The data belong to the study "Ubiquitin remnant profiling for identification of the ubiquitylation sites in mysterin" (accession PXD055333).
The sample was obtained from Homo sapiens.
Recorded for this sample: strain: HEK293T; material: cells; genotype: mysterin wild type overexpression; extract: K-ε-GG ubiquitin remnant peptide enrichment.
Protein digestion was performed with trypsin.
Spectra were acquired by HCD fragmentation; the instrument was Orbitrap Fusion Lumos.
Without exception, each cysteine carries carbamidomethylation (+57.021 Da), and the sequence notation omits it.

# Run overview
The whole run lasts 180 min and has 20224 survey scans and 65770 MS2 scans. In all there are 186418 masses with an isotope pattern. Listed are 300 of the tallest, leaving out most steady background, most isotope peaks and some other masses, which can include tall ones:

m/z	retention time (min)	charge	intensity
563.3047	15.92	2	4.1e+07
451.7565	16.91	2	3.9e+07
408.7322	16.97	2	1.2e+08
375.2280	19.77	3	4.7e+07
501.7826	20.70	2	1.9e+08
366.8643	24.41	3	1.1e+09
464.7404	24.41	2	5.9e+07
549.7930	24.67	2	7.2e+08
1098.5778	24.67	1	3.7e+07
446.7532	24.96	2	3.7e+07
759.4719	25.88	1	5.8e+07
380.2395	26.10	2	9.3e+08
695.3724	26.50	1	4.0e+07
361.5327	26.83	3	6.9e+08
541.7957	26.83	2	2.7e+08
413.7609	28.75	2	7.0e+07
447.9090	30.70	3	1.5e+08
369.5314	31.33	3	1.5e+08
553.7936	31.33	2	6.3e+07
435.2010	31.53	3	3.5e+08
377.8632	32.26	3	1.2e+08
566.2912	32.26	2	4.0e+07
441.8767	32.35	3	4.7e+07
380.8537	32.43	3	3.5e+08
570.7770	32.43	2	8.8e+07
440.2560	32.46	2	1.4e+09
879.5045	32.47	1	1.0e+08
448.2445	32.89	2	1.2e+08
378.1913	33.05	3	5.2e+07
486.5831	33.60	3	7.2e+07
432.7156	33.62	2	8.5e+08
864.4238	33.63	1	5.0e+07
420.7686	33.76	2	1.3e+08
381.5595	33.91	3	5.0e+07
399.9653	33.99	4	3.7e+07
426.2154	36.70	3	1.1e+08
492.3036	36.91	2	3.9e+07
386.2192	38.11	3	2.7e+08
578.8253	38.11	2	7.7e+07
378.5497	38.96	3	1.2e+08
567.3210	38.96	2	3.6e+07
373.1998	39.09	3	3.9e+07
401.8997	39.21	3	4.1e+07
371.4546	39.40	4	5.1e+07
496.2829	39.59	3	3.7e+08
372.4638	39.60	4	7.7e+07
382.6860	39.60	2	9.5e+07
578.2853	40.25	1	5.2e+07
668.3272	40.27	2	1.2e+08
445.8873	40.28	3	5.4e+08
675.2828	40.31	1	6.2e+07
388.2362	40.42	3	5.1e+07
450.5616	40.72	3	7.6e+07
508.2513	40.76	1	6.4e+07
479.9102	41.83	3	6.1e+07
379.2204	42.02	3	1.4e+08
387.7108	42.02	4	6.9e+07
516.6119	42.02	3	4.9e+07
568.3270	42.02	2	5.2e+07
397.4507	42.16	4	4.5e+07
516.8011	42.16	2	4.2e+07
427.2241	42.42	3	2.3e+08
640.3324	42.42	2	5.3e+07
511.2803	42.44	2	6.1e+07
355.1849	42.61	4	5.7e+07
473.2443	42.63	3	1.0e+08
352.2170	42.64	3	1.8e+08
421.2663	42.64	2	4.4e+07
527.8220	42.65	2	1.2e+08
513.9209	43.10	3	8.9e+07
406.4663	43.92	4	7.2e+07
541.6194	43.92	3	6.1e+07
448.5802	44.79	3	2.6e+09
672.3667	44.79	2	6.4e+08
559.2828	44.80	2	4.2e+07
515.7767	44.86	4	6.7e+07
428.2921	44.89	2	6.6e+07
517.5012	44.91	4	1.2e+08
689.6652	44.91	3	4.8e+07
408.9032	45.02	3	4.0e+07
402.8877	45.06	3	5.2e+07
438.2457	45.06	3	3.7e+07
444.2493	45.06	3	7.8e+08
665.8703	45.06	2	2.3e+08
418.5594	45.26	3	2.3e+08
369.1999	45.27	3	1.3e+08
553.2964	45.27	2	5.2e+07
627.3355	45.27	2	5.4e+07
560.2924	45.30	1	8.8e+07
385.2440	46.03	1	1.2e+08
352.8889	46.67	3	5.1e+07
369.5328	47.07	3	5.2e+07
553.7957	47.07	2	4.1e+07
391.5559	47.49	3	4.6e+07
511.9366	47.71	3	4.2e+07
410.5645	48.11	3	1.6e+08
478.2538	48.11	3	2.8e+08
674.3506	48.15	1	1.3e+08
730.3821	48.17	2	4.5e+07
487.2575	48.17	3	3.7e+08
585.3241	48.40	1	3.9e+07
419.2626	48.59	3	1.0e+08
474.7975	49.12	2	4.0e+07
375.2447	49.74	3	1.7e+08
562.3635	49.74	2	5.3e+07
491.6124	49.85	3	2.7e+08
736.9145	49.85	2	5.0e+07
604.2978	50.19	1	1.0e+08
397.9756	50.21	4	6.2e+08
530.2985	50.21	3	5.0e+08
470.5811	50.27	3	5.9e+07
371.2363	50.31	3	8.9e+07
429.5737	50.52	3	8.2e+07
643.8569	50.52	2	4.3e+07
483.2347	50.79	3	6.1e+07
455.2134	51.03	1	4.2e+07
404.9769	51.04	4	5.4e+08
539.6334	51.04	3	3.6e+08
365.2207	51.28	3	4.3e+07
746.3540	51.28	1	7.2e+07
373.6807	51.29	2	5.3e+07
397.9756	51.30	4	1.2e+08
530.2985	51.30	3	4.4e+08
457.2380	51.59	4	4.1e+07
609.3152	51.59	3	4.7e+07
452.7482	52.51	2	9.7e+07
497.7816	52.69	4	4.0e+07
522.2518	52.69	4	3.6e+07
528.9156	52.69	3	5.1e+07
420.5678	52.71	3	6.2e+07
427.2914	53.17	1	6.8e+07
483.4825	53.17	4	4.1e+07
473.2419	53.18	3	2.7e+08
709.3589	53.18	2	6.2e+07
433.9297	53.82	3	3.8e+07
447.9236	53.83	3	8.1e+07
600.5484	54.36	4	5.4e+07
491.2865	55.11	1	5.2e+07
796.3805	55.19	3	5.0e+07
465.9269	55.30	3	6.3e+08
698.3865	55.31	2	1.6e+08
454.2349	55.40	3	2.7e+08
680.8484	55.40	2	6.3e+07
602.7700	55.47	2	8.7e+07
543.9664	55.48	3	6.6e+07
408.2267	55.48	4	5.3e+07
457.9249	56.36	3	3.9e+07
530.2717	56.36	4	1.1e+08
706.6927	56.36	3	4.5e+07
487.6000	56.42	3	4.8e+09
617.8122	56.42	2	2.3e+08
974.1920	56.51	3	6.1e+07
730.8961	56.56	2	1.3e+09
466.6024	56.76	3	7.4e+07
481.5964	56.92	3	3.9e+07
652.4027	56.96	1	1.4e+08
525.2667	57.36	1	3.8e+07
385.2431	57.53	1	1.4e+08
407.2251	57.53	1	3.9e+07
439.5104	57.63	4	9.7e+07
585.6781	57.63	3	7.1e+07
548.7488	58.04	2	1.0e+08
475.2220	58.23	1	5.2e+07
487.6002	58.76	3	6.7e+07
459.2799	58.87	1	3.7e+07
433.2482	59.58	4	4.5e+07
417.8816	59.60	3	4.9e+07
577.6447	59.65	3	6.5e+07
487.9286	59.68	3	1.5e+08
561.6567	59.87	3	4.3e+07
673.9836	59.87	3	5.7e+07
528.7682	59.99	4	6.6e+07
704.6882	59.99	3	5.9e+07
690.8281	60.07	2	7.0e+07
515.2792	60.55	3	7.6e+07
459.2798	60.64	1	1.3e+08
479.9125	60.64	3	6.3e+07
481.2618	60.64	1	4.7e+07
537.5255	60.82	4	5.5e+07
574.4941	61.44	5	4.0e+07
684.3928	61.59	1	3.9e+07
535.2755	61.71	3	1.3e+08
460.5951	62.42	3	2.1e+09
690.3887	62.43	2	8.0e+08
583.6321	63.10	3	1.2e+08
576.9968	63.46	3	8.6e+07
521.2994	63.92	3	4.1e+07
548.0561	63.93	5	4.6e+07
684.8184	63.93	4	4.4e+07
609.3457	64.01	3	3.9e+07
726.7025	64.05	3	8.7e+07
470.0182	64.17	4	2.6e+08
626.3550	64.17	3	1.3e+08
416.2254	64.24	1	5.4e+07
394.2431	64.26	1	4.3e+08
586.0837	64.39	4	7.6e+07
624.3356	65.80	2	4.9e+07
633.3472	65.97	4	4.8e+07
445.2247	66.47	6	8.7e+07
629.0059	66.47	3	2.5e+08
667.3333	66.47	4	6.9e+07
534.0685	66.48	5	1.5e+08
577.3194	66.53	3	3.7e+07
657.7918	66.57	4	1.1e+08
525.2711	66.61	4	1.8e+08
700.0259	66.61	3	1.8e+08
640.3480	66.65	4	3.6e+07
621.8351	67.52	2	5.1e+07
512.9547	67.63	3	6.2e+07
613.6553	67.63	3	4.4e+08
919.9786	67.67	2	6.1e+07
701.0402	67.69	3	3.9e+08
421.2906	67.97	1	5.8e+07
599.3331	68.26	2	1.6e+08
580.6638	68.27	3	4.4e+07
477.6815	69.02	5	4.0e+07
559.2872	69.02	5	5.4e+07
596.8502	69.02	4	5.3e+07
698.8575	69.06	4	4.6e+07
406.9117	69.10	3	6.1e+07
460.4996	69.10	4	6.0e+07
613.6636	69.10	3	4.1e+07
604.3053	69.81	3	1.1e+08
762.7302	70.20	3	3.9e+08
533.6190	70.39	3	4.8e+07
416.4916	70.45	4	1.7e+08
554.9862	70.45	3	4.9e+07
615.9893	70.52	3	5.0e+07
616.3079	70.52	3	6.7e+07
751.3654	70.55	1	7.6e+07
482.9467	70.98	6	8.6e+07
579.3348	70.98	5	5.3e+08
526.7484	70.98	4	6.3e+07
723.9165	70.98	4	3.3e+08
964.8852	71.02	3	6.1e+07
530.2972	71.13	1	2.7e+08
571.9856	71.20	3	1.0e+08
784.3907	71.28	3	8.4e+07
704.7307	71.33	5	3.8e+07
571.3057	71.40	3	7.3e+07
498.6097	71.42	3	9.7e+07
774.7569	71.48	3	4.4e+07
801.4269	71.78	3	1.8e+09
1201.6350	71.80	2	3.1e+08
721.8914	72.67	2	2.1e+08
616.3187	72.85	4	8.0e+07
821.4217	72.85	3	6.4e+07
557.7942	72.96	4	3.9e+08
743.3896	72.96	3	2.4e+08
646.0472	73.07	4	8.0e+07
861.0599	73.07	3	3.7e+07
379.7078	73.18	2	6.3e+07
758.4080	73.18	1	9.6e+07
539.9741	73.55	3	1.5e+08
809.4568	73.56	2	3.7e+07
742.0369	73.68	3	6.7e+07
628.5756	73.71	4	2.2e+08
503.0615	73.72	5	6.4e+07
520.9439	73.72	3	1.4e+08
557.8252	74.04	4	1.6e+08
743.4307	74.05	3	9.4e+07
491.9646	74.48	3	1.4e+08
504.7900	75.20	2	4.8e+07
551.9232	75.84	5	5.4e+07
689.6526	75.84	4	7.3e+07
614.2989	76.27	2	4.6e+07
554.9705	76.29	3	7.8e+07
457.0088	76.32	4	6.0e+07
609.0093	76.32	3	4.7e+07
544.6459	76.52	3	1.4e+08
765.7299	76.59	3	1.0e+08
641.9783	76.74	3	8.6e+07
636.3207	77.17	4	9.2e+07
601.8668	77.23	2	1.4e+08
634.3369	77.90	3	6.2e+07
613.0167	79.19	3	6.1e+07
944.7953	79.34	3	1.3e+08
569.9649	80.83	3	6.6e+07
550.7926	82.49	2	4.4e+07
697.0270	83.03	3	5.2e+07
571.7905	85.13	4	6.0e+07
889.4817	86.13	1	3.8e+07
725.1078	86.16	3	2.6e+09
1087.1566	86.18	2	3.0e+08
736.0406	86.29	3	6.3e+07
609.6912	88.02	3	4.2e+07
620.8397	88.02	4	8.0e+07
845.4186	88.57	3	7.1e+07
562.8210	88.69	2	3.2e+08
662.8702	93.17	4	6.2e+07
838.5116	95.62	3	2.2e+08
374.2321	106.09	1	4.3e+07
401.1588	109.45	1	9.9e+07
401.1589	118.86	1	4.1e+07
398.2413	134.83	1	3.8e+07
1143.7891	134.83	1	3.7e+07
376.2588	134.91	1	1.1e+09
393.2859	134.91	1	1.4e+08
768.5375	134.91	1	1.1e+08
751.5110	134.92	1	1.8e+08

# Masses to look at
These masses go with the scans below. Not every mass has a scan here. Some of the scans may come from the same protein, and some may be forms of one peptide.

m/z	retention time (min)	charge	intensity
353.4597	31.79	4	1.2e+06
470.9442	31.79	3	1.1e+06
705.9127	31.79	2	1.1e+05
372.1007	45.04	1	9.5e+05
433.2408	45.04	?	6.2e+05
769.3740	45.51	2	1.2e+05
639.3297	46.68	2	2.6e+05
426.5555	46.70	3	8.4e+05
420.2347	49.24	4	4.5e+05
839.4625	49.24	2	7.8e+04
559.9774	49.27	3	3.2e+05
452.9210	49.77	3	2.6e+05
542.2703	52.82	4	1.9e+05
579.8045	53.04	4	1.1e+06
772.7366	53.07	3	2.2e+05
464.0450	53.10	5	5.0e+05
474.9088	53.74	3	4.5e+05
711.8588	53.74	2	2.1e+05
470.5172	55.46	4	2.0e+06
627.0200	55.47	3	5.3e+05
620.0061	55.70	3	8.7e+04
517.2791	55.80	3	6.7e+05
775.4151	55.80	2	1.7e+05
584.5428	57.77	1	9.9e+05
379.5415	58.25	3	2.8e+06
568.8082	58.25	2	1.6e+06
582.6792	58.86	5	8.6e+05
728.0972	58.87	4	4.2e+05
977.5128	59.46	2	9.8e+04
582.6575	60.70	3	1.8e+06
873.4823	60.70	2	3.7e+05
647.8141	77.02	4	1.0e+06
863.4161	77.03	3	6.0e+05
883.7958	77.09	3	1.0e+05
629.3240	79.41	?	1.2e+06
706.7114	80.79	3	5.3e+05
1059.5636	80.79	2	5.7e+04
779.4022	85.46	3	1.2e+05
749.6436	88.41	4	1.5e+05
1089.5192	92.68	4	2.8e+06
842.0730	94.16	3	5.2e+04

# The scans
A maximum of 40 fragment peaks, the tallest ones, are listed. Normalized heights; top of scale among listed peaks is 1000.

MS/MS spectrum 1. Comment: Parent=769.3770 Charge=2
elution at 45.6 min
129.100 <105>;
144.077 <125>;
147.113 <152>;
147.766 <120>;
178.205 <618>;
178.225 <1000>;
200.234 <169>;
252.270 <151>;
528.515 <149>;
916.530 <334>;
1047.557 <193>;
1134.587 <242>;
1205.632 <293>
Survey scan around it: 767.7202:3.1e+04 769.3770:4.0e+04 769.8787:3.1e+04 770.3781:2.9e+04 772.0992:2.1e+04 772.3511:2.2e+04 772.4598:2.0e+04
Peptide call: NSMASMSQQLK(+114.04)AK
Confidence in the match: 0.85
Peak assignments:
* 147.113 = y1
* 916.530 = y7
* 1047.557 = y8
* 1134.587 = y9
* 1205.632 = y10
* 129.100 = y1-H2O

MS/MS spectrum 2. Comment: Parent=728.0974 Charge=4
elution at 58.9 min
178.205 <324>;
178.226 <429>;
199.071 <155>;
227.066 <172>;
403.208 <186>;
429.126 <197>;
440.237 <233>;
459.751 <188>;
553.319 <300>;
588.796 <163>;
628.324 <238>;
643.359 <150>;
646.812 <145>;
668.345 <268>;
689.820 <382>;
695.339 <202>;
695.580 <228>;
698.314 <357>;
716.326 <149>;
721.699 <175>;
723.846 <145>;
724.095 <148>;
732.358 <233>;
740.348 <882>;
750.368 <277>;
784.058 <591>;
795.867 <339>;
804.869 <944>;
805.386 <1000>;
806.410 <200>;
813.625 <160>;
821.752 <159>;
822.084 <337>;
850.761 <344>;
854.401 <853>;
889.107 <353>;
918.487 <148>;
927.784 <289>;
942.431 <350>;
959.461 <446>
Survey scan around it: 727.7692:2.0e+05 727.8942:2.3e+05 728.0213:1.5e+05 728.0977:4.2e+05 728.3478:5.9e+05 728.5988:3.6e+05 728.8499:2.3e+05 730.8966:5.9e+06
Peptide call: EDDSIRPFK(+114.04)VETSDEEIHDLHQR
Confidence in the match: 0.99
Peak assignments:
* 440.237 = y3
* 553.319 = y4
* 668.345 = y5
* 403.208 = y6(2+)
* 918.487 = y7
* 459.751 = y7(2+)
* 588.796 = y9(2+)
* 689.820 = y11(2+)
* 740.348 = y12(2+)
* 804.869 = y13(2+)
* 854.401 = y14(2+)
* 784.058 = y18(3+)
* 821.752 = y19(3+)
* 850.761 = y20(3+)
* 889.107 = y21(3+)
* 716.326 = b6
* 795.867 = y13-H2O(2+)
* 227.066 = b2-H2O
* 429.126 = b4-H2O
* 698.314 = b6-H2O
* 942.431 = b8-H2O
* 723.846 = prec-NH3(4+)
* 724.095 = prec-NH3(4+) isotope
* 822.084 = y19(3+) isotope

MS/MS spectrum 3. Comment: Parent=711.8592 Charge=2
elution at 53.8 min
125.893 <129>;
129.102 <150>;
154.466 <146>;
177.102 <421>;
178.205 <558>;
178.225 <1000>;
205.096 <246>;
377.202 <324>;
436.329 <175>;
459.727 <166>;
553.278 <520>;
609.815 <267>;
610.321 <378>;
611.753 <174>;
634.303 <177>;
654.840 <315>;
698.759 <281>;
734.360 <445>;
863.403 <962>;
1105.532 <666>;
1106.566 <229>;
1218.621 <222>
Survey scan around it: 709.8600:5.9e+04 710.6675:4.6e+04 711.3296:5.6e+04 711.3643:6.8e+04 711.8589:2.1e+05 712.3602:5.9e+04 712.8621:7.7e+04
Peptide call: GFLK(+114.04)EEDLTEK
Confidence in the match: 0.99
Peak assignments:
* 377.202 = y3
* 734.360 = y6
* 863.403 = y7
* 1105.532 = y8
* 553.278 = y8(2+)
* 1218.621 = y9
* 609.815 = y9(2+)
* 205.096 = b2
* 129.102 = y1-H2O
* 177.102 = a2
* 610.321 = y9(2+) isotope

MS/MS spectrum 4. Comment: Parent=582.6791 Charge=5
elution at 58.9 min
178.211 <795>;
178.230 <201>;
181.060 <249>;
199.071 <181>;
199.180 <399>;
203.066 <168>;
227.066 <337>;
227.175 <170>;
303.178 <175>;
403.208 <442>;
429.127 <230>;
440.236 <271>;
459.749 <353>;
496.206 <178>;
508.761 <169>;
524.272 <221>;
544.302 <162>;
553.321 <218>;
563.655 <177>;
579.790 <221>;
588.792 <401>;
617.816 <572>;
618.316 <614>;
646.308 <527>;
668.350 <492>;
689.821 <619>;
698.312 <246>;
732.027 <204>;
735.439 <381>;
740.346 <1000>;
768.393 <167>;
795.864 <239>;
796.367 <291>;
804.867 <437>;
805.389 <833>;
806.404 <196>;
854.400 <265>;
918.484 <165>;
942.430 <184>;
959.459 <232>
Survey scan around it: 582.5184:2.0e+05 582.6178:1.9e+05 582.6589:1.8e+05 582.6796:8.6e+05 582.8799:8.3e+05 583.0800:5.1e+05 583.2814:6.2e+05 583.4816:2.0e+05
The same neutral mass as scan 2, in a different charge state and at about the same time. The peaks in common include that scan's y6(2+), y7, y7(2+), y9(2+), y11(2+), y12(2+), y13(2+) and y14(2+).
Peptide call: EDDSIRPFK(+114.04)VETSDEEIHDLHQR
Confidence in the match: 0.99
Peak assignments:
* 303.178 = y2
* 440.236 = y3
* 553.321 = y4
* 668.350 = y5
* 403.208 = y6(2+)
* 918.484 = y7
* 459.749 = y7(2+)
* 524.272 = y8(2+)
* 588.792 = y9(2+)
* 646.308 = y10(2+)
* 689.821 = y11(2+)
* 740.346 = y12(2+)
* 804.867 = y13(2+)
* 854.400 = y14(2+)
* 732.027 = y17(3+)
* 579.790 = y9-H2O(2+)
* 795.864 = y13-H2O(2+)
* 227.066 = b2-H2O
* 429.127 = b4-H2O
* 698.312 = b6-H2O
* 942.430 = b8-H2O
* 203.066 = int DS
* 796.367 = y13-H2O(2+) isotope

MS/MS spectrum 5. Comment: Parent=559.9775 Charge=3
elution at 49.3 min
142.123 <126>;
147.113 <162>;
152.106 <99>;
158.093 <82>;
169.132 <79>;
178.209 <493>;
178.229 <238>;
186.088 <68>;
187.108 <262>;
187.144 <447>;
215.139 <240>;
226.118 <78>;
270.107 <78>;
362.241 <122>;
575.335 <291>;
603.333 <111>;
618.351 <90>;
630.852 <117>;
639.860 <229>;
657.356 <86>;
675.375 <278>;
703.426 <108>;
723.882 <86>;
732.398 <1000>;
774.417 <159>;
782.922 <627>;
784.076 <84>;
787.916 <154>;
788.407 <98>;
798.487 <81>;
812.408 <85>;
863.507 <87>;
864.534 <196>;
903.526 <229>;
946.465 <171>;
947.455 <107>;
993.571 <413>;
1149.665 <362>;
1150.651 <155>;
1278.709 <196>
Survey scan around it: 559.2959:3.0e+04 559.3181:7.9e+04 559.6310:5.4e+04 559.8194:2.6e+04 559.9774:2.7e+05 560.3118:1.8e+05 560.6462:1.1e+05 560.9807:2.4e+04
Peptide call: LTNAEGVEFK(+114.04)LSKK
Confidence in the match: 0.95
Peak assignments:
* 147.113 = y1
* 362.241 = y3
* 864.534 = y6
* 993.571 = y7
* 1149.665 = y9
* 575.335 = y9(2+)
* 1278.709 = y10
* 639.860 = y10(2+)
* 675.375 = y11(2+)
* 732.398 = y12(2+)
* 782.922 = y13(2+)
* 215.139 = b2
* 630.852 = y10-H2O(2+)
* 723.882 = y12-NH3(2+)
* 774.417 = y13-NH3(2+)
* 187.144 = a2
* 158.093 = int NA-CO
* 186.088 = int NA

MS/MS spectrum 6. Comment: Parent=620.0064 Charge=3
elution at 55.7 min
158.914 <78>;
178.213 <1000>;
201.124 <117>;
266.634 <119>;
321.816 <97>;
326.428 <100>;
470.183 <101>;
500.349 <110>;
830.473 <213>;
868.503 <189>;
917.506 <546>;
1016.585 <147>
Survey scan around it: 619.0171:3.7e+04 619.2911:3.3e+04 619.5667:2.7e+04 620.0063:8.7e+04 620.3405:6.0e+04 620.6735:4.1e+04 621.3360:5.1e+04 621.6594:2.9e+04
Peptide call: K(+114.04)LTQEQVSDSQVLIR
Confidence in the match: 0.90
Peak assignments:
* 500.349 = y4
* 830.473 = y7
* 917.506 = y8
* 1016.585 = y9

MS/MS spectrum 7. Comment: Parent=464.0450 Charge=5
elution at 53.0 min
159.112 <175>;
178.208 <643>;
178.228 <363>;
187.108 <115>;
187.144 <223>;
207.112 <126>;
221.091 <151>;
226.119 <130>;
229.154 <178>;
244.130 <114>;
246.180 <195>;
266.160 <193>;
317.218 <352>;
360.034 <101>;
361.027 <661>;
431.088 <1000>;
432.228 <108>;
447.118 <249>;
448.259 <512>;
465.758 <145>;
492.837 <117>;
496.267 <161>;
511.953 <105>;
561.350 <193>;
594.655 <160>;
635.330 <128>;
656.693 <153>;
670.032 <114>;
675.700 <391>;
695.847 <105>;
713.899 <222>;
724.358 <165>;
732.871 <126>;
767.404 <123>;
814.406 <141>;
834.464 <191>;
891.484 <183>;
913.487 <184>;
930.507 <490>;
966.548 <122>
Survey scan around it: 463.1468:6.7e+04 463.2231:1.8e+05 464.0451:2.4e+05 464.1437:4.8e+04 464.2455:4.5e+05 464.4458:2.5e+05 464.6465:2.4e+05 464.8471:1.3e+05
Peptide call: GAYGSVNK(+114.04)MVHKPSGQIMAVK
Confidence in the match: 0.80
Could also be: GAYGSVNKMVHK(+114.04)PSGQIMAVK (0.15)
Peak assignments (first sequence):
* 246.180 = y2
* 317.218 = y3
* 159.112 = y3(2+)
* 448.259 = y4
* 561.350 = y5
* 930.507 = y9
* 465.758 = y9(2+)
* 834.464 = y14(2+)
* 891.484 = y15(2+)
* 594.655 = y15(3+)
* 656.693 = y17(3+)
* 675.700 = y18(3+)
* 814.406 = b15(2+)
* 229.154 = y2-NH3
* 913.487 = y9-NH3
* 226.119 = int GSV-H2O
* 244.130 = int GSV

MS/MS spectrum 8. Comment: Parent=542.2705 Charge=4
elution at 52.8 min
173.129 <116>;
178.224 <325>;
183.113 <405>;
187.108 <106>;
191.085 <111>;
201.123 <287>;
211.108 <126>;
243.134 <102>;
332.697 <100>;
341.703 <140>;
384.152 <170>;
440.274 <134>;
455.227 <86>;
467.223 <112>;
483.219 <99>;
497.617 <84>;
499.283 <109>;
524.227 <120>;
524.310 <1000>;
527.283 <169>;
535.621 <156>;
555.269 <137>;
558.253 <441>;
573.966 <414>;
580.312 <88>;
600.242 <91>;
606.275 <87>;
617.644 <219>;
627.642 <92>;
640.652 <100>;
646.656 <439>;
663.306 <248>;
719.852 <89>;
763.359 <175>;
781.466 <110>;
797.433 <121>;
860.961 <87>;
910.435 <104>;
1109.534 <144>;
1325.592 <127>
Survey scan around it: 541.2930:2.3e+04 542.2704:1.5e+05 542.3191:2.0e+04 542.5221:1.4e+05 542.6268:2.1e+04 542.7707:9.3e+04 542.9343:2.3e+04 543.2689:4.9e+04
Peptide call: EVSMDDHK(+114.04)LSLDELHRK
Confidence in the match: 0.99
Peak assignments:
* 440.274 = y3
* 341.703 = y5(2+)
* 797.433 = y6
* 499.283 = y8(2+)
* 535.621 = y12(3+)
* 573.966 = y13(3+)
* 617.644 = y14(3+)
* 646.656 = y15(3+)
* 332.697 = y5-H2O(2+)
* 211.108 = b2-H2O
* 201.123 = a2

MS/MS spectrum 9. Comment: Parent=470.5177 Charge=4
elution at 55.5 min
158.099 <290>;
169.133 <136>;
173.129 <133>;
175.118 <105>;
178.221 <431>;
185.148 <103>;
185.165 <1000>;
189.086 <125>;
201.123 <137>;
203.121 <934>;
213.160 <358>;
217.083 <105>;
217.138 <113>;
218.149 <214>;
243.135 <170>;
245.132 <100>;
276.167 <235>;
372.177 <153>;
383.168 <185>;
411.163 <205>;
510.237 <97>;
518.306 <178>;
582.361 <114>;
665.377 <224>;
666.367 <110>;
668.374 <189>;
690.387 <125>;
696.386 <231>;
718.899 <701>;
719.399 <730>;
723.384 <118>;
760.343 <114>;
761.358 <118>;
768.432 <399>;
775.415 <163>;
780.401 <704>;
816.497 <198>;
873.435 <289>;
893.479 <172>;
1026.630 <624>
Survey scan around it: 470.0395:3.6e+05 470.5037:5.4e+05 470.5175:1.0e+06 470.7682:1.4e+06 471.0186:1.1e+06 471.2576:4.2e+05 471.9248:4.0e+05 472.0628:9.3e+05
Peptide call: VIMVTGDHPITAK(+114.04)AIAK
Confidence in the match: 0.90
Peak assignments:
* 218.149 = y2
* 816.497 = y7
* 1026.630 = y9
* 668.374 = y12(2+)
* 718.899 = y13(2+)
* 768.432 = y14(2+)
* 213.160 = b2
* 201.123 = y2-NH3
* 185.165 = a2
* 411.163 = int TGDH
* 719.399 = y13(2+) isotope

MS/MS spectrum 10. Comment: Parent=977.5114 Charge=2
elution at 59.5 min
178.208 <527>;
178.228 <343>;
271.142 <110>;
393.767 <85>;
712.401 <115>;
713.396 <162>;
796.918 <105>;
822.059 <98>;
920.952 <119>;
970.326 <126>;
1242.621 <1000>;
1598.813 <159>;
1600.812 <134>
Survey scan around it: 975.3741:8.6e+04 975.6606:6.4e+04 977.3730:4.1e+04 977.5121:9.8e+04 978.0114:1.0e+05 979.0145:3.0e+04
Peptide call: LK(+114.04)NEIPNSHILDQYR
Confidence in the match: 0.60
Peak assignments:
* 1242.621 = y10
* 1598.813 = y13
* 920.952 = y14(2+)
* 712.401 = b5

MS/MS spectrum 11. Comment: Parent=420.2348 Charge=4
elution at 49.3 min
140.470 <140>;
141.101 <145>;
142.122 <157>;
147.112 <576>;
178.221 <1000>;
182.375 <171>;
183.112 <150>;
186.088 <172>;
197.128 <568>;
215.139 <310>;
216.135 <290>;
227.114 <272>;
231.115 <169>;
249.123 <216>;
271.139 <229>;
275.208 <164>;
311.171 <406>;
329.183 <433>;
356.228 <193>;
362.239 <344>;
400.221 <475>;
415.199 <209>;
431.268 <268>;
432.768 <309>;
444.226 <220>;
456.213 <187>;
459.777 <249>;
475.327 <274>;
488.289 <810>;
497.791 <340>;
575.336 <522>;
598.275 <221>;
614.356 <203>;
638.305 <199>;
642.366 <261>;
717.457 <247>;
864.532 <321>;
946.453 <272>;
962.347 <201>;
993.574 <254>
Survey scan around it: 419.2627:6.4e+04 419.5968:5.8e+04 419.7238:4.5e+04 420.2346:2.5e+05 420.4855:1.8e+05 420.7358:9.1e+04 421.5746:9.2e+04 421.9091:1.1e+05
The same neutral mass as scan 5, at another charge and at about the same time. Shared peaks include scan 5's b2, y1, y3, y6, y7 and y9(2+).
Peptide call: LTNAEGVEFK(+114.04)LSKK
Confidence in the match: 0.99
Peak assignments:
* 147.112 = y1
* 275.208 = y2
* 362.239 = y3
* 475.327 = y4
* 717.457 = y5
* 864.532 = y6
* 432.768 = y6(2+)
* 993.574 = y7
* 575.336 = y9(2+)
* 215.139 = b2
* 329.183 = b3
* 400.221 = b4
* 488.289 = y7-H2O(2+)
* 197.128 = b2-H2O
* 311.171 = b3-H2O
* 186.088 = int NA
* 216.135 = int SK
* 356.228 = int K(+114.04)L

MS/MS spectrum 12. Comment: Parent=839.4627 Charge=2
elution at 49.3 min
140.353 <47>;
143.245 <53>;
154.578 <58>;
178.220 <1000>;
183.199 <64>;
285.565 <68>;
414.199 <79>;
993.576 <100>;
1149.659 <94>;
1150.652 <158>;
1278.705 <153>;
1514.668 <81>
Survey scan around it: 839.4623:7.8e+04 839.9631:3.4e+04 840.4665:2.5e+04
Peptide call: LTNAEGVEFKLSK(+114.04)K
Confidence in the match: 0.30
Could also be: LTNAEGVEFK(+114.04)LSKK (0.25)
Peak assignments (first sequence):
* 993.576 = y7
* 1149.659 = y9
* 1278.705 = y10

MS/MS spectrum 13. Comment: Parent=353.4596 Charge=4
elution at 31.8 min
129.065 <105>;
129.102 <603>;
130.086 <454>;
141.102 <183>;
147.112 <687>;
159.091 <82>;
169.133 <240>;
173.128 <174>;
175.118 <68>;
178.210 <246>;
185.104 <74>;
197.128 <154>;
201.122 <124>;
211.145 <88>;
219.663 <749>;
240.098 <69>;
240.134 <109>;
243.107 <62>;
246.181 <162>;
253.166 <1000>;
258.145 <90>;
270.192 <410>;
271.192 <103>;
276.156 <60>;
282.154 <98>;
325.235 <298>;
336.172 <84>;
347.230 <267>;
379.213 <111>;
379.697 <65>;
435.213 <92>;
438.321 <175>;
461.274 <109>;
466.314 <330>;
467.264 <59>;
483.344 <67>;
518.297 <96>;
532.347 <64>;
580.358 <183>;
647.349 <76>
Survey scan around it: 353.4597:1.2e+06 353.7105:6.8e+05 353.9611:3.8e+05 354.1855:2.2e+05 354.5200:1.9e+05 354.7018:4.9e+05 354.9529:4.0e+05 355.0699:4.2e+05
Peptide call: LRPVNQNK(+114.04)TVK
Confidence in the match: 0.99
Peak assignments:
* 147.112 = y1
* 246.181 = y2
* 347.230 = y3
* 197.128 = y4(3+)
* 270.192 = b2
* 466.314 = b4
* 580.358 = b5
* 129.102 = y1-H2O
* 130.086 = y1-NH3
* 253.166 = b2-NH3
* 175.118 = b3-H2O(2+)
* 438.321 = a4
* 173.128 = int TV-CO
* 201.122 = int TV
* 243.107 = int NQ

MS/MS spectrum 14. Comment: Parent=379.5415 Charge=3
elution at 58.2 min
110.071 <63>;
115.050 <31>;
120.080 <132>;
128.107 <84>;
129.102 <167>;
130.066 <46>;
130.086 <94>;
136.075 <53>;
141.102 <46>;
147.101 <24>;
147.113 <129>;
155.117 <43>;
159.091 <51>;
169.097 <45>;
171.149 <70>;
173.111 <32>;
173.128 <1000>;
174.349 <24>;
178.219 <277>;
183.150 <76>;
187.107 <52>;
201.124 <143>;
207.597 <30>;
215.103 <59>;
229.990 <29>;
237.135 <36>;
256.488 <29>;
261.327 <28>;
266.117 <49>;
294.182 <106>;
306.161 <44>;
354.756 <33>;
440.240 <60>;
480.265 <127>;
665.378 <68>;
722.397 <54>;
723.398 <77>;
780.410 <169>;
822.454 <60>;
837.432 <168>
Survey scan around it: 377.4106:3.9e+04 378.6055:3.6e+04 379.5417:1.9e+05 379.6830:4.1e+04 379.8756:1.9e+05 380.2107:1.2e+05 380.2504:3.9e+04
Peptide call: TVVDK(+114.04)WFK
Confidence in the match: 0.99
Peak assignments:
* 147.113 = y1
* 294.182 = y2
* 480.265 = y3
* 722.397 = y4
* 837.432 = y5
* 201.124 = b2
* 129.102 = y1-H2O
* 130.086 = y1-NH3
* 173.128 = a2
* 187.107 = int VD-CO
* 215.103 = int VD
* 120.080 = imm. F
* 159.091 = imm. W

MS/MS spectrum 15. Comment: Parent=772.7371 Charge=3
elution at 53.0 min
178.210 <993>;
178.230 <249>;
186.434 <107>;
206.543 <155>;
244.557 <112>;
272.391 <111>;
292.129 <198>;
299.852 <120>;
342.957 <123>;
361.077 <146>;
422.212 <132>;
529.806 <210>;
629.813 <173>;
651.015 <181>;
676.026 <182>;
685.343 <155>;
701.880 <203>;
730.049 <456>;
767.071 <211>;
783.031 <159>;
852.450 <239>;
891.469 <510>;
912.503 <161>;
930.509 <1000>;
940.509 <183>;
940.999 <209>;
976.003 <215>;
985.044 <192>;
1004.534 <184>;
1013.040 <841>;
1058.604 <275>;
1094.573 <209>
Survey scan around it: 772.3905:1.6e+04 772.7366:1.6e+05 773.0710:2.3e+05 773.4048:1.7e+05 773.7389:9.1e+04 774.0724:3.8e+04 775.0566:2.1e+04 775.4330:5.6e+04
Peptide call: GAYGSVNK(+114.04)MVHKPSGQIMAVK
Confidence in the match: 0.90
Peak assignments:
* 930.509 = y9
* 1058.604 = y10
* 529.806 = y10(2+)
* 1013.040 = y18(2+)
* 1094.573 = y19(2+)
* 730.049 = y19(3+)
* 292.129 = b3
* 912.503 = y9-H2O
* 1004.534 = y18-NH3(2+)
* 685.343 = b12-NH3(2+)

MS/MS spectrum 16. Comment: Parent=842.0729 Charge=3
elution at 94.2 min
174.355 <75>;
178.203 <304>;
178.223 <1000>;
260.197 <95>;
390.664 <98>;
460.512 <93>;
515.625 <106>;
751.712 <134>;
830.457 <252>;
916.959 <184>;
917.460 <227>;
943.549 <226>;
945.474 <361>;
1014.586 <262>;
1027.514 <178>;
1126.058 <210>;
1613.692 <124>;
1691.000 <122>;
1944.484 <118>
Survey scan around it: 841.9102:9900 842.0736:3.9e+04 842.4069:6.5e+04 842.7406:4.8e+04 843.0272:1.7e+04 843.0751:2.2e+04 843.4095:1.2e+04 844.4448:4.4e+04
Peptide call: GTDPTYGPN(+0.98)GCFK(+114.04)ALDDILNLK
Confidence in the match: 0.90
Peak assignments:
* 260.197 = y2
* 830.457 = y7
* 943.549 = y8
* 1014.586 = y9
* 916.959 = y15(2+)
* 945.474 = y16(2+)
* 1126.058 = y19(2+)
* 917.460 = y15(2+) isotope

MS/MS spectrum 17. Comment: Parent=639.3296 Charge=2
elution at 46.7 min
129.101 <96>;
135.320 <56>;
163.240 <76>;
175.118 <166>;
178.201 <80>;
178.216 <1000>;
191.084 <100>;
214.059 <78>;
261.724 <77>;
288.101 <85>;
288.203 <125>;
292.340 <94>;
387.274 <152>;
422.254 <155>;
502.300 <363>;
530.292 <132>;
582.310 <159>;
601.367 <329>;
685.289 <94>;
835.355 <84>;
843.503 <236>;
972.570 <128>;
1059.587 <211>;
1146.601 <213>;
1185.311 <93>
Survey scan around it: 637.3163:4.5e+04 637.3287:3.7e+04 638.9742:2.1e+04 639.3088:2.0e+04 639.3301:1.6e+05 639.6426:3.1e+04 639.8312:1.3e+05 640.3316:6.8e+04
Peptide call: MSSEK(+114.04)VDVLR
Confidence in the match: 0.99
Peak assignments:
* 175.118 = y1
* 288.203 = y2
* 387.274 = y3
* 502.300 = y4
* 601.367 = y5
* 843.503 = y6
* 422.254 = y6(2+)
* 1059.587 = y8
* 530.292 = y8(2+)
* 1146.601 = y9
* 288.101 = b3-H2O
* 191.084 = a2

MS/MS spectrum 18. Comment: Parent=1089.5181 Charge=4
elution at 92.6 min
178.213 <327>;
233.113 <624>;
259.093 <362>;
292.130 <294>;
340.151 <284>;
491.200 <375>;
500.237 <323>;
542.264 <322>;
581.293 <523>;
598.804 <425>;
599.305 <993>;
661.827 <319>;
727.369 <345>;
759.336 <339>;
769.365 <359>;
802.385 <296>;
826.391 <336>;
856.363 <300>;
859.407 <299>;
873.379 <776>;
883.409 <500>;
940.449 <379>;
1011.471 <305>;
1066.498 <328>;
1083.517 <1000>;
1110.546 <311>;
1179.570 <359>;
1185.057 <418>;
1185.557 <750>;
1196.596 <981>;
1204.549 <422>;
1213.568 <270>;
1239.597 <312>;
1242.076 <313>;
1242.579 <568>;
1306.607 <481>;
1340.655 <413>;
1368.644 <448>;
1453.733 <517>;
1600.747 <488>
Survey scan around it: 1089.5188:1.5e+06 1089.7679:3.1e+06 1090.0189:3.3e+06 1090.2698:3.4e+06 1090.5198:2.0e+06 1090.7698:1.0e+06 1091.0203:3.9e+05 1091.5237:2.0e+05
Peptide call: no peptide assigned

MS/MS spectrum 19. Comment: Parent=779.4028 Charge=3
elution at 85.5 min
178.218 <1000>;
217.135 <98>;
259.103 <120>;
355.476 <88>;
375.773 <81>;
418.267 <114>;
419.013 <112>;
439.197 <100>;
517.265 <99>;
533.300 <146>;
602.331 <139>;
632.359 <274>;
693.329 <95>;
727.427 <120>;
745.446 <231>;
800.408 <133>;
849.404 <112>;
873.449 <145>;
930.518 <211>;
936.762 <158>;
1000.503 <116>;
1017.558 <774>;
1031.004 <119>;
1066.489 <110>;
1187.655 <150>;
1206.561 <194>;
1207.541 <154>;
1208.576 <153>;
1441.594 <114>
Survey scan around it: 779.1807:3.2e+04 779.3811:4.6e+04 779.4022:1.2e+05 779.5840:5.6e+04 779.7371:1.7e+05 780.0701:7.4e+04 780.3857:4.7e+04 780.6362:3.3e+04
Peptide call: SGNIK(+114.04)LCDFGISGQLVDSIAK
Confidence in the match: 0.90
Peak assignments:
* 418.267 = y4
* 533.300 = y5
* 632.359 = y6
* 745.446 = y7
* 930.518 = y9
* 1017.558 = y10
* 1187.655 = y12
* 259.103 = b3
* 1206.561 = b10
* 727.427 = y7-H2O

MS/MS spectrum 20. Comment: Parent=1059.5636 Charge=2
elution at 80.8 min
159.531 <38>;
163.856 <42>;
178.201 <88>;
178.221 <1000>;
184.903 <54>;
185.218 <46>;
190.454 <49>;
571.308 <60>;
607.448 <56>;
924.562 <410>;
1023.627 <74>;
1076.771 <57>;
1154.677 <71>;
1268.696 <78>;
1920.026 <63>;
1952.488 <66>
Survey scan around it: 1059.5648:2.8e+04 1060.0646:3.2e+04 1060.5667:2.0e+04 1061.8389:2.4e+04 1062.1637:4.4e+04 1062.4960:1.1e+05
Peptide call: IMESFK(+114.04)NMVPQQALVIR
Confidence in the match: 0.90
Peak assignments:
* 924.562 = y8
* 1023.627 = y9
* 1154.677 = y10
* 1268.696 = y11

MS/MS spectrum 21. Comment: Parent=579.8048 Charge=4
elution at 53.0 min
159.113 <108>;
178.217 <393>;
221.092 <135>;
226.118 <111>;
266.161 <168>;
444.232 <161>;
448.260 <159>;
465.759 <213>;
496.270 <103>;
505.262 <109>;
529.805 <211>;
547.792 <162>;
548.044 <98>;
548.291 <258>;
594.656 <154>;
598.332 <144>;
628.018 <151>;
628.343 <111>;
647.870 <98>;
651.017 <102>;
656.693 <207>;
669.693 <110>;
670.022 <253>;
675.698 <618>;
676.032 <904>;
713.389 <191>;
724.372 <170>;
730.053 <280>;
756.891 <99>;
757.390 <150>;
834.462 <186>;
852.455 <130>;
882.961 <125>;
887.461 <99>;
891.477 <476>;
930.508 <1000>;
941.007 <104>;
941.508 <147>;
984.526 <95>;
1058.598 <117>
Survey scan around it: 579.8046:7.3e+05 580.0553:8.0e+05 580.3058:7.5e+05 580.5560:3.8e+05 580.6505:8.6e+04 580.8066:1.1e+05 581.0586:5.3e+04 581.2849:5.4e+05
Same neutral mass as scan 15, in a different charge state and at about the same time. The peaks in common include that scan's y9, y10, y10(2+) and y19(3+).
Peptide call: GAYGSVNK(+114.04)MVHKPSGQIMAVK
Confidence in the match: 0.99
Peak assignments:
* 159.113 = y3(2+)
* 448.260 = y4
* 930.508 = y9
* 465.759 = y9(2+)
* 1058.598 = y10
* 529.805 = y10(2+)
* 598.332 = y11(2+)
* 647.870 = y12(2+)
* 713.389 = y13(2+)
* 834.462 = y14(2+)
* 891.477 = y15(2+)
* 594.656 = y15(3+)
* 941.007 = y16(2+)
* 984.526 = y17(2+)
* 656.693 = y17(3+)
* 675.698 = y18(3+)
* 730.053 = y19(3+)
* 547.792 = y19(4+)
* 882.961 = y15-NH3(2+)
* 221.092 = int YG
* 266.161 = int HK
* 496.270 = int MVHK
* 548.044 = y19(4+) isotope
* 676.032 = y18(3+) isotope
* 941.508 = y16(2+) isotope

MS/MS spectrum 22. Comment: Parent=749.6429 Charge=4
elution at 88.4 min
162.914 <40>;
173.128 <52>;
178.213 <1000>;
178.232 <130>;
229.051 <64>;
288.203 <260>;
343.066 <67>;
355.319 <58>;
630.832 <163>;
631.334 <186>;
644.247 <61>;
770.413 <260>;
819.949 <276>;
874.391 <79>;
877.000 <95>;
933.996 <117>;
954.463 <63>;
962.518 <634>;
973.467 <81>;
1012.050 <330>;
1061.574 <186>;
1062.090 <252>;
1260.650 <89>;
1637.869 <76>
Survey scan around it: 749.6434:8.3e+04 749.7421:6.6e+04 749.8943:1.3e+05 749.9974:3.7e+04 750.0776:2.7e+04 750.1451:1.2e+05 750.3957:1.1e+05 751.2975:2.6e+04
Peptide call: MSINAEEVVVGDLVEVK(+114.04)GGDRIPADLR
Confidence in the match: 0.90
Peak assignments:
* 288.203 = y2
* 770.413 = y13(2+)
* 819.949 = y14(2+)
* 933.996 = y16(2+)
* 962.518 = y17(2+)
* 1012.050 = y18(2+)
* 1061.574 = y19(2+)
* 874.391 = b8
* 973.467 = b9

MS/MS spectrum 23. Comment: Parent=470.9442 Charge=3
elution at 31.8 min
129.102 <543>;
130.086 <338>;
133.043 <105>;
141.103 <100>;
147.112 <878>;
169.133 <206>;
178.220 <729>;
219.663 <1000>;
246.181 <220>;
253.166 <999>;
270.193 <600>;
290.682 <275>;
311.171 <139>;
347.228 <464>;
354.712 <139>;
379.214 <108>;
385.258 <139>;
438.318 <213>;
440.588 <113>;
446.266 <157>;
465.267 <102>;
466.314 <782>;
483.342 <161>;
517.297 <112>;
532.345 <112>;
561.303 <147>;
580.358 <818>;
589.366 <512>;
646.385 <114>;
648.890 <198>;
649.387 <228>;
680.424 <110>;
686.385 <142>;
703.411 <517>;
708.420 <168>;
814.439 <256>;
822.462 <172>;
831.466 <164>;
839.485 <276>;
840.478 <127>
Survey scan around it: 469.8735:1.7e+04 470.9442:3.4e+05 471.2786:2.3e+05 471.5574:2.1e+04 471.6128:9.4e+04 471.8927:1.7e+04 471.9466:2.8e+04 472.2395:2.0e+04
The same neutral mass as scan 13, in a different charge state and at about the same time. The peaks in common include that scan's b2, b4, b5, y1, y2 and y3.
Peptide call: LRPVNQNK(+114.04)TVK
Confidence in the match: 0.99
Peak assignments:
* 147.112 = y1
* 246.181 = y2
* 347.228 = y3
* 589.366 = y4
* 703.411 = y5
* 831.466 = y6
* 270.193 = b2
* 466.314 = b4
* 580.358 = b5
* 290.682 = b5(2+)
* 708.420 = b6
* 354.712 = b6(2+)
* 822.462 = b7
* 129.102 = y1-H2O
* 130.086 = y1-NH3
* 686.385 = y5-NH3
* 814.439 = y6-NH3
* 253.166 = b2-NH3
* 438.318 = a4
* 680.424 = a6
* 465.267 = prec-NH3(3+)
* 311.171 = int PVN

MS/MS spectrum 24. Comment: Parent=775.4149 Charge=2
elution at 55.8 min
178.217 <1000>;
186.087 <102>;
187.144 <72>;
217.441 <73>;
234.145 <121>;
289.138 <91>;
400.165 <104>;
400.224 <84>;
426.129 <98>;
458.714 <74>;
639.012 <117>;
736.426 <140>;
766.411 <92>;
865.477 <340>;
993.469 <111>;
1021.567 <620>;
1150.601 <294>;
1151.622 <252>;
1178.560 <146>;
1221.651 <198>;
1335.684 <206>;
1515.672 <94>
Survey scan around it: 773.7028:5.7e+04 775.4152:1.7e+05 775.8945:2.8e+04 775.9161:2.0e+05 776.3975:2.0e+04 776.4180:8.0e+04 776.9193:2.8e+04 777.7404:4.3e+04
Against scan 11, this peptide measures about 128.09 Da lighter. The peaks in common include that scan's b4. Shifted by that mass: that scan's y3 to 234.145 (y2 here), y6 to 736.426 (y5 here), y7 to 865.477 (y6 here).
Peptide call: LTNAEGVEFK(+114.04)LSK
Confidence in the match: 0.98
Peak assignments:
* 234.145 = y2
* 736.426 = y5
* 865.477 = y6
* 1021.567 = y8
* 1150.601 = y9
* 1221.651 = y10
* 1335.684 = y11
* 400.224 = b4
* 187.144 = a2
* 766.411 = prec-H2O(2+)
* 186.087 = int NA

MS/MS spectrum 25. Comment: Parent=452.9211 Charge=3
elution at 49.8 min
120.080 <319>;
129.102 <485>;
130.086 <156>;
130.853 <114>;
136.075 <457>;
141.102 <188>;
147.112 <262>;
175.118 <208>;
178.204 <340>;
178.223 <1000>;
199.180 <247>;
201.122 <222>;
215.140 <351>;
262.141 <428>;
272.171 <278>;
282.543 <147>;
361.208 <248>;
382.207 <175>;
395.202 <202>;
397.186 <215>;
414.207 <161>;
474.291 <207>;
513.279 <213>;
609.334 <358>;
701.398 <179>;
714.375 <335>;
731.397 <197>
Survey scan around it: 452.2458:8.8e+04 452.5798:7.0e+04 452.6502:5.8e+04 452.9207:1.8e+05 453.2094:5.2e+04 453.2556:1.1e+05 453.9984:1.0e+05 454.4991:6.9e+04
Peptide call: NGK(+114.04)VIQEIVDK
Confidence in the match: 0.99
Peak assignments:
* 147.112 = y1
* 262.141 = y2
* 361.208 = y3
* 474.291 = y4
* 731.397 = y6
* 414.207 = b3
* 513.279 = b4
* 129.102 = y1-H2O
* 130.086 = y1-NH3
* 714.375 = y6-NH3
* 397.186 = b3-NH3
* 609.334 = b5-NH3

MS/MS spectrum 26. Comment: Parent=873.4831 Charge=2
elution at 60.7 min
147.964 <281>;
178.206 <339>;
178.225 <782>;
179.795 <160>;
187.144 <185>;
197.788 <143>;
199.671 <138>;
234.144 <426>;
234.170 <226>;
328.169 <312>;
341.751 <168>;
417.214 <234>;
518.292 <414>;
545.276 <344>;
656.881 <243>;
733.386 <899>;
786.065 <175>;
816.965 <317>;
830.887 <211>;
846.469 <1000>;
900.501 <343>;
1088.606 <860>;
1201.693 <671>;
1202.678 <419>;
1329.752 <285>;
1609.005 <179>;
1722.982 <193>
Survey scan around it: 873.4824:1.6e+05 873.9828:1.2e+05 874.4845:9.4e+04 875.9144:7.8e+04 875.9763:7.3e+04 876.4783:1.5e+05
Peptide call: LTMAQLK(+114.04)ISQGNISK
Confidence in the match: 0.99
Peak assignments:
* 234.144 = y2
* 518.292 = y5
* 733.386 = y7
* 846.469 = y8
* 1088.606 = y9
* 1201.693 = y10
* 1329.752 = y11
* 417.214 = b4
* 545.276 = b5
* 900.501 = b7
* 328.169 = b3-H2O
* 187.144 = a2

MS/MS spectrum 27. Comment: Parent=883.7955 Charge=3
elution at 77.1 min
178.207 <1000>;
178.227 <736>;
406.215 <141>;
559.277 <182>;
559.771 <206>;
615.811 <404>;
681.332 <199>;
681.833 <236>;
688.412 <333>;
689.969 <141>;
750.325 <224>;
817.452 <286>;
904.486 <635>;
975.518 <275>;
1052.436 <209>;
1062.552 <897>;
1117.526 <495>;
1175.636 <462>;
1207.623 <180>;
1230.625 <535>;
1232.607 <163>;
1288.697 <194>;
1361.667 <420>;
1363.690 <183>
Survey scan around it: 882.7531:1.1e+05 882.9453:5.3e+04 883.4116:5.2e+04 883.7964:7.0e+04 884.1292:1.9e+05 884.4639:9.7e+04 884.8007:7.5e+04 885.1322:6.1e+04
Peptide call: IFYHPETTQLMILSASEATVK(+114.04)R
Confidence in the match: 0.90
Peak assignments:
* 688.412 = y5
* 817.452 = y6
* 904.486 = y7
* 975.518 = y8
* 1062.552 = y9
* 1175.636 = y10
* 1288.697 = y11
* 1117.526 = b9
* 559.277 = b9(2+)
* 1230.625 = b10
* 615.811 = b10(2+)
* 1361.667 = b11
* 681.332 = b11(2+)
* 406.215 = b3-H2O
* 681.833 = b11(2+) isotope

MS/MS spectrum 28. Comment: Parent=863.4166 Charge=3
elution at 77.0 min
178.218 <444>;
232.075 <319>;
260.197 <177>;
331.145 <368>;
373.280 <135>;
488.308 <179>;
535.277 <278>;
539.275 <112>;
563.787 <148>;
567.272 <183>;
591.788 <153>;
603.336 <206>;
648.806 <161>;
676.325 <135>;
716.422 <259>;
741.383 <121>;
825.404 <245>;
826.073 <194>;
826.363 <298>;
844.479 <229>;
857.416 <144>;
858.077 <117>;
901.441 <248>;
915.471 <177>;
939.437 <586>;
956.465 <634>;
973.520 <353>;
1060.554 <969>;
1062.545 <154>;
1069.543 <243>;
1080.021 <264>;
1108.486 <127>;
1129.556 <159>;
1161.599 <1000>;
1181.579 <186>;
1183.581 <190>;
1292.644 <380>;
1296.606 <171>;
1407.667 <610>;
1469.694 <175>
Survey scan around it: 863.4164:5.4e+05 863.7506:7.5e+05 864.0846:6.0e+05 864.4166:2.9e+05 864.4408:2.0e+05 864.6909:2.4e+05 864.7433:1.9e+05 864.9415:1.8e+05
Peptide call: ACVVHGSDLK(+114.04)DMTSEQLDDILK
Confidence in the match: 0.99
Peak assignments:
* 260.197 = y2
* 373.280 = y3
* 488.308 = y4
* 603.336 = y5
* 716.422 = y6
* 844.479 = y7
* 973.520 = y8
* 1060.554 = y9
* 1161.599 = y10
* 1292.644 = y11
* 1407.667 = y12
* 825.404 = y13(2+)
* 1080.021 = y18(2+)
* 1129.556 = y19(2+)
* 232.075 = b2
* 331.145 = b3
* 567.272 = b5
* 826.363 = b8
* 939.437 = b9
* 1181.579 = b10
* 1296.606 = b11
* 648.806 = b11(2+)
* 1108.486 = b19(2+)
* 539.275 = a5
* 857.416 = prec-H2O(3+)

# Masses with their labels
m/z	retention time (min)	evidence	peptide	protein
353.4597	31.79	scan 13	LRPVNQNK(+114.04)TVK	FXR1
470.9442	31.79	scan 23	LRPVNQNK(+114.04)TVK	FXR1
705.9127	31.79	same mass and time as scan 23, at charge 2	LRPVNQNK(+114.04)TVK	FXR1
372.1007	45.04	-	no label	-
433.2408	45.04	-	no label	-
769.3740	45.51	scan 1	NSMASMSQQLK(+114.04)AK	IKBKB
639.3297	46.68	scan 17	MSSEK(+114.04)VDVLR	CBS
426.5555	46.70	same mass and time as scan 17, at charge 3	MSSEK(+114.04)VDVLR	CBS
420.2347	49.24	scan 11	LTNAEGVEFK(+114.04)LSKK	SRP72
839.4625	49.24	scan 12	LTNAEGVEFKLSK(+114.04)K (only a guess)	SRP72, if the peptide is right
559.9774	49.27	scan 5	LTNAEGVEFK(+114.04)LSKK	SRP72
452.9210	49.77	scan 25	NGK(+114.04)VIQEIVDK	FXR1 (or a close relative)
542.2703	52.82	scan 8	EVSMDDHK(+114.04)LSLDELHRK	ATP1A1
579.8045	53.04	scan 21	GAYGSVNK(+114.04)MVHKPSGQIMAVK	MAP2K4
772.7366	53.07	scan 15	GAYGSVNK(+114.04)MVHKPSGQIMAVK	MAP2K4
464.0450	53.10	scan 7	GAYGSVNK(+114.04)MVHKPSGQIMAVK (site uncertain)	MAP2K4
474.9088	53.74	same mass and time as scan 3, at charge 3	GFLK(+114.04)EEDLTEK	CBS
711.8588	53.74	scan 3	GFLK(+114.04)EEDLTEK	CBS
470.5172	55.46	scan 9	VIMVTGDHPITAK(+114.04)AIAK	ATP1A1 (or a close relative)
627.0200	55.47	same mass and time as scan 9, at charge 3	VIMVTGDHPITAK(+114.04)AIAK	ATP1A1 (or a close relative)
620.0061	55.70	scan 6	K(+114.04)LTQEQVSDSQVLIR	EMC3
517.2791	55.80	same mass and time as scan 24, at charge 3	LTNAEGVEFK(+114.04)LSK	SRP72
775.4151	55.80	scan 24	LTNAEGVEFK(+114.04)LSK	SRP72
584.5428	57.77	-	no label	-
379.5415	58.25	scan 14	TVVDK(+114.04)WFK	CBS
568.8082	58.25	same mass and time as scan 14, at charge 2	TVVDK(+114.04)WFK	CBS
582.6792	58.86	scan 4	EDDSIRPFK(+114.04)VETSDEEIHDLHQR	EPHX1
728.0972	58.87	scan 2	EDDSIRPFK(+114.04)VETSDEEIHDLHQR	EPHX1
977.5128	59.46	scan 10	LK(+114.04)NEIPNSHILDQYR (uncertain)	CBS, if the peptide is right
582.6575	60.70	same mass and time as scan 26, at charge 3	LTMAQLK(+114.04)ISQGNISK	SRP72
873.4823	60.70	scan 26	LTMAQLK(+114.04)ISQGNISK	SRP72
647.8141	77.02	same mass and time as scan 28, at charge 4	ACVVHGSDLK(+114.04)DMTSEQLDDILK	ATP1A1
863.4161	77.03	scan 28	ACVVHGSDLK(+114.04)DMTSEQLDDILK	ATP1A1
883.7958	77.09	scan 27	IFYHPETTQLMILSASEATVK(+114.04)R	FXR1
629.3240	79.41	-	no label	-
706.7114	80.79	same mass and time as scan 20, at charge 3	IMESFK(+114.04)NMVPQQALVIR	ATP1A1 (or a close relative)
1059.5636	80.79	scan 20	IMESFK(+114.04)NMVPQQALVIR	ATP1A1 (or a close relative)
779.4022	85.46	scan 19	SGNIK(+114.04)LCDFGISGQLVDSIAK	MAP2K4
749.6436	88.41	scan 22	MSINAEEVVVGDLVEVK(+114.04)GGDRIPADLR	ATP1A1
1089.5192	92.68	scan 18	no label	-
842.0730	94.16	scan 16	GTDPTYGPN(+0.98)GCFK(+114.04)ALDDILNLK	IKBKB

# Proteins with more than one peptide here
- Scans 1 and 16: 2 peptides of Inhibitor of nuclear factor kappa-B kinase subunit beta (IKBKB, O14920). These scans cover residues 289-310 and 470-482 of its 756 residues.
- Scans 3, 14 and 17: 3 peptides of Cystathionine beta-synthase (CBS, P35520). These scans cover residues 173-182, 318-325 and 395-405 of its 551 residues. Scan 10 may belong here too.
- Scans 5, 11, 24 and 26: 3 peptides of Signal recognition particle subunit SRP72 (SRP72, O76094). These scans cover residues 288-301 and 377-391 of its 671 residues. Scan 12 may belong here too.
- Scans 7, 15, 19 and 21: 2 peptides of Dual specificity mitogen-activated protein kinase kinase 4 (MAP2K4, P45985). These scans cover residues 111-131 and 240-260 of its 399 residues.
- Scans 8, 9, 20, 22 and 28: 5 peptides of Sodium/potassium-transporting ATPase subunit alpha-1 (ATP1A1, P05023). These scans cover residues 38-54, 157-173, 178-204, 613-629 and 662-683 of its 1023 residues. 2 of the peptides could also come from a close relative.
- Scans 13, 23, 25 and 27: 3 peptides of RNA-binding protein FXR1 (FXR1, P51114). These scans cover residues 112-122, 159-180 and 300-310 of its 621 residues. 1 of the peptides could also come from a close relative.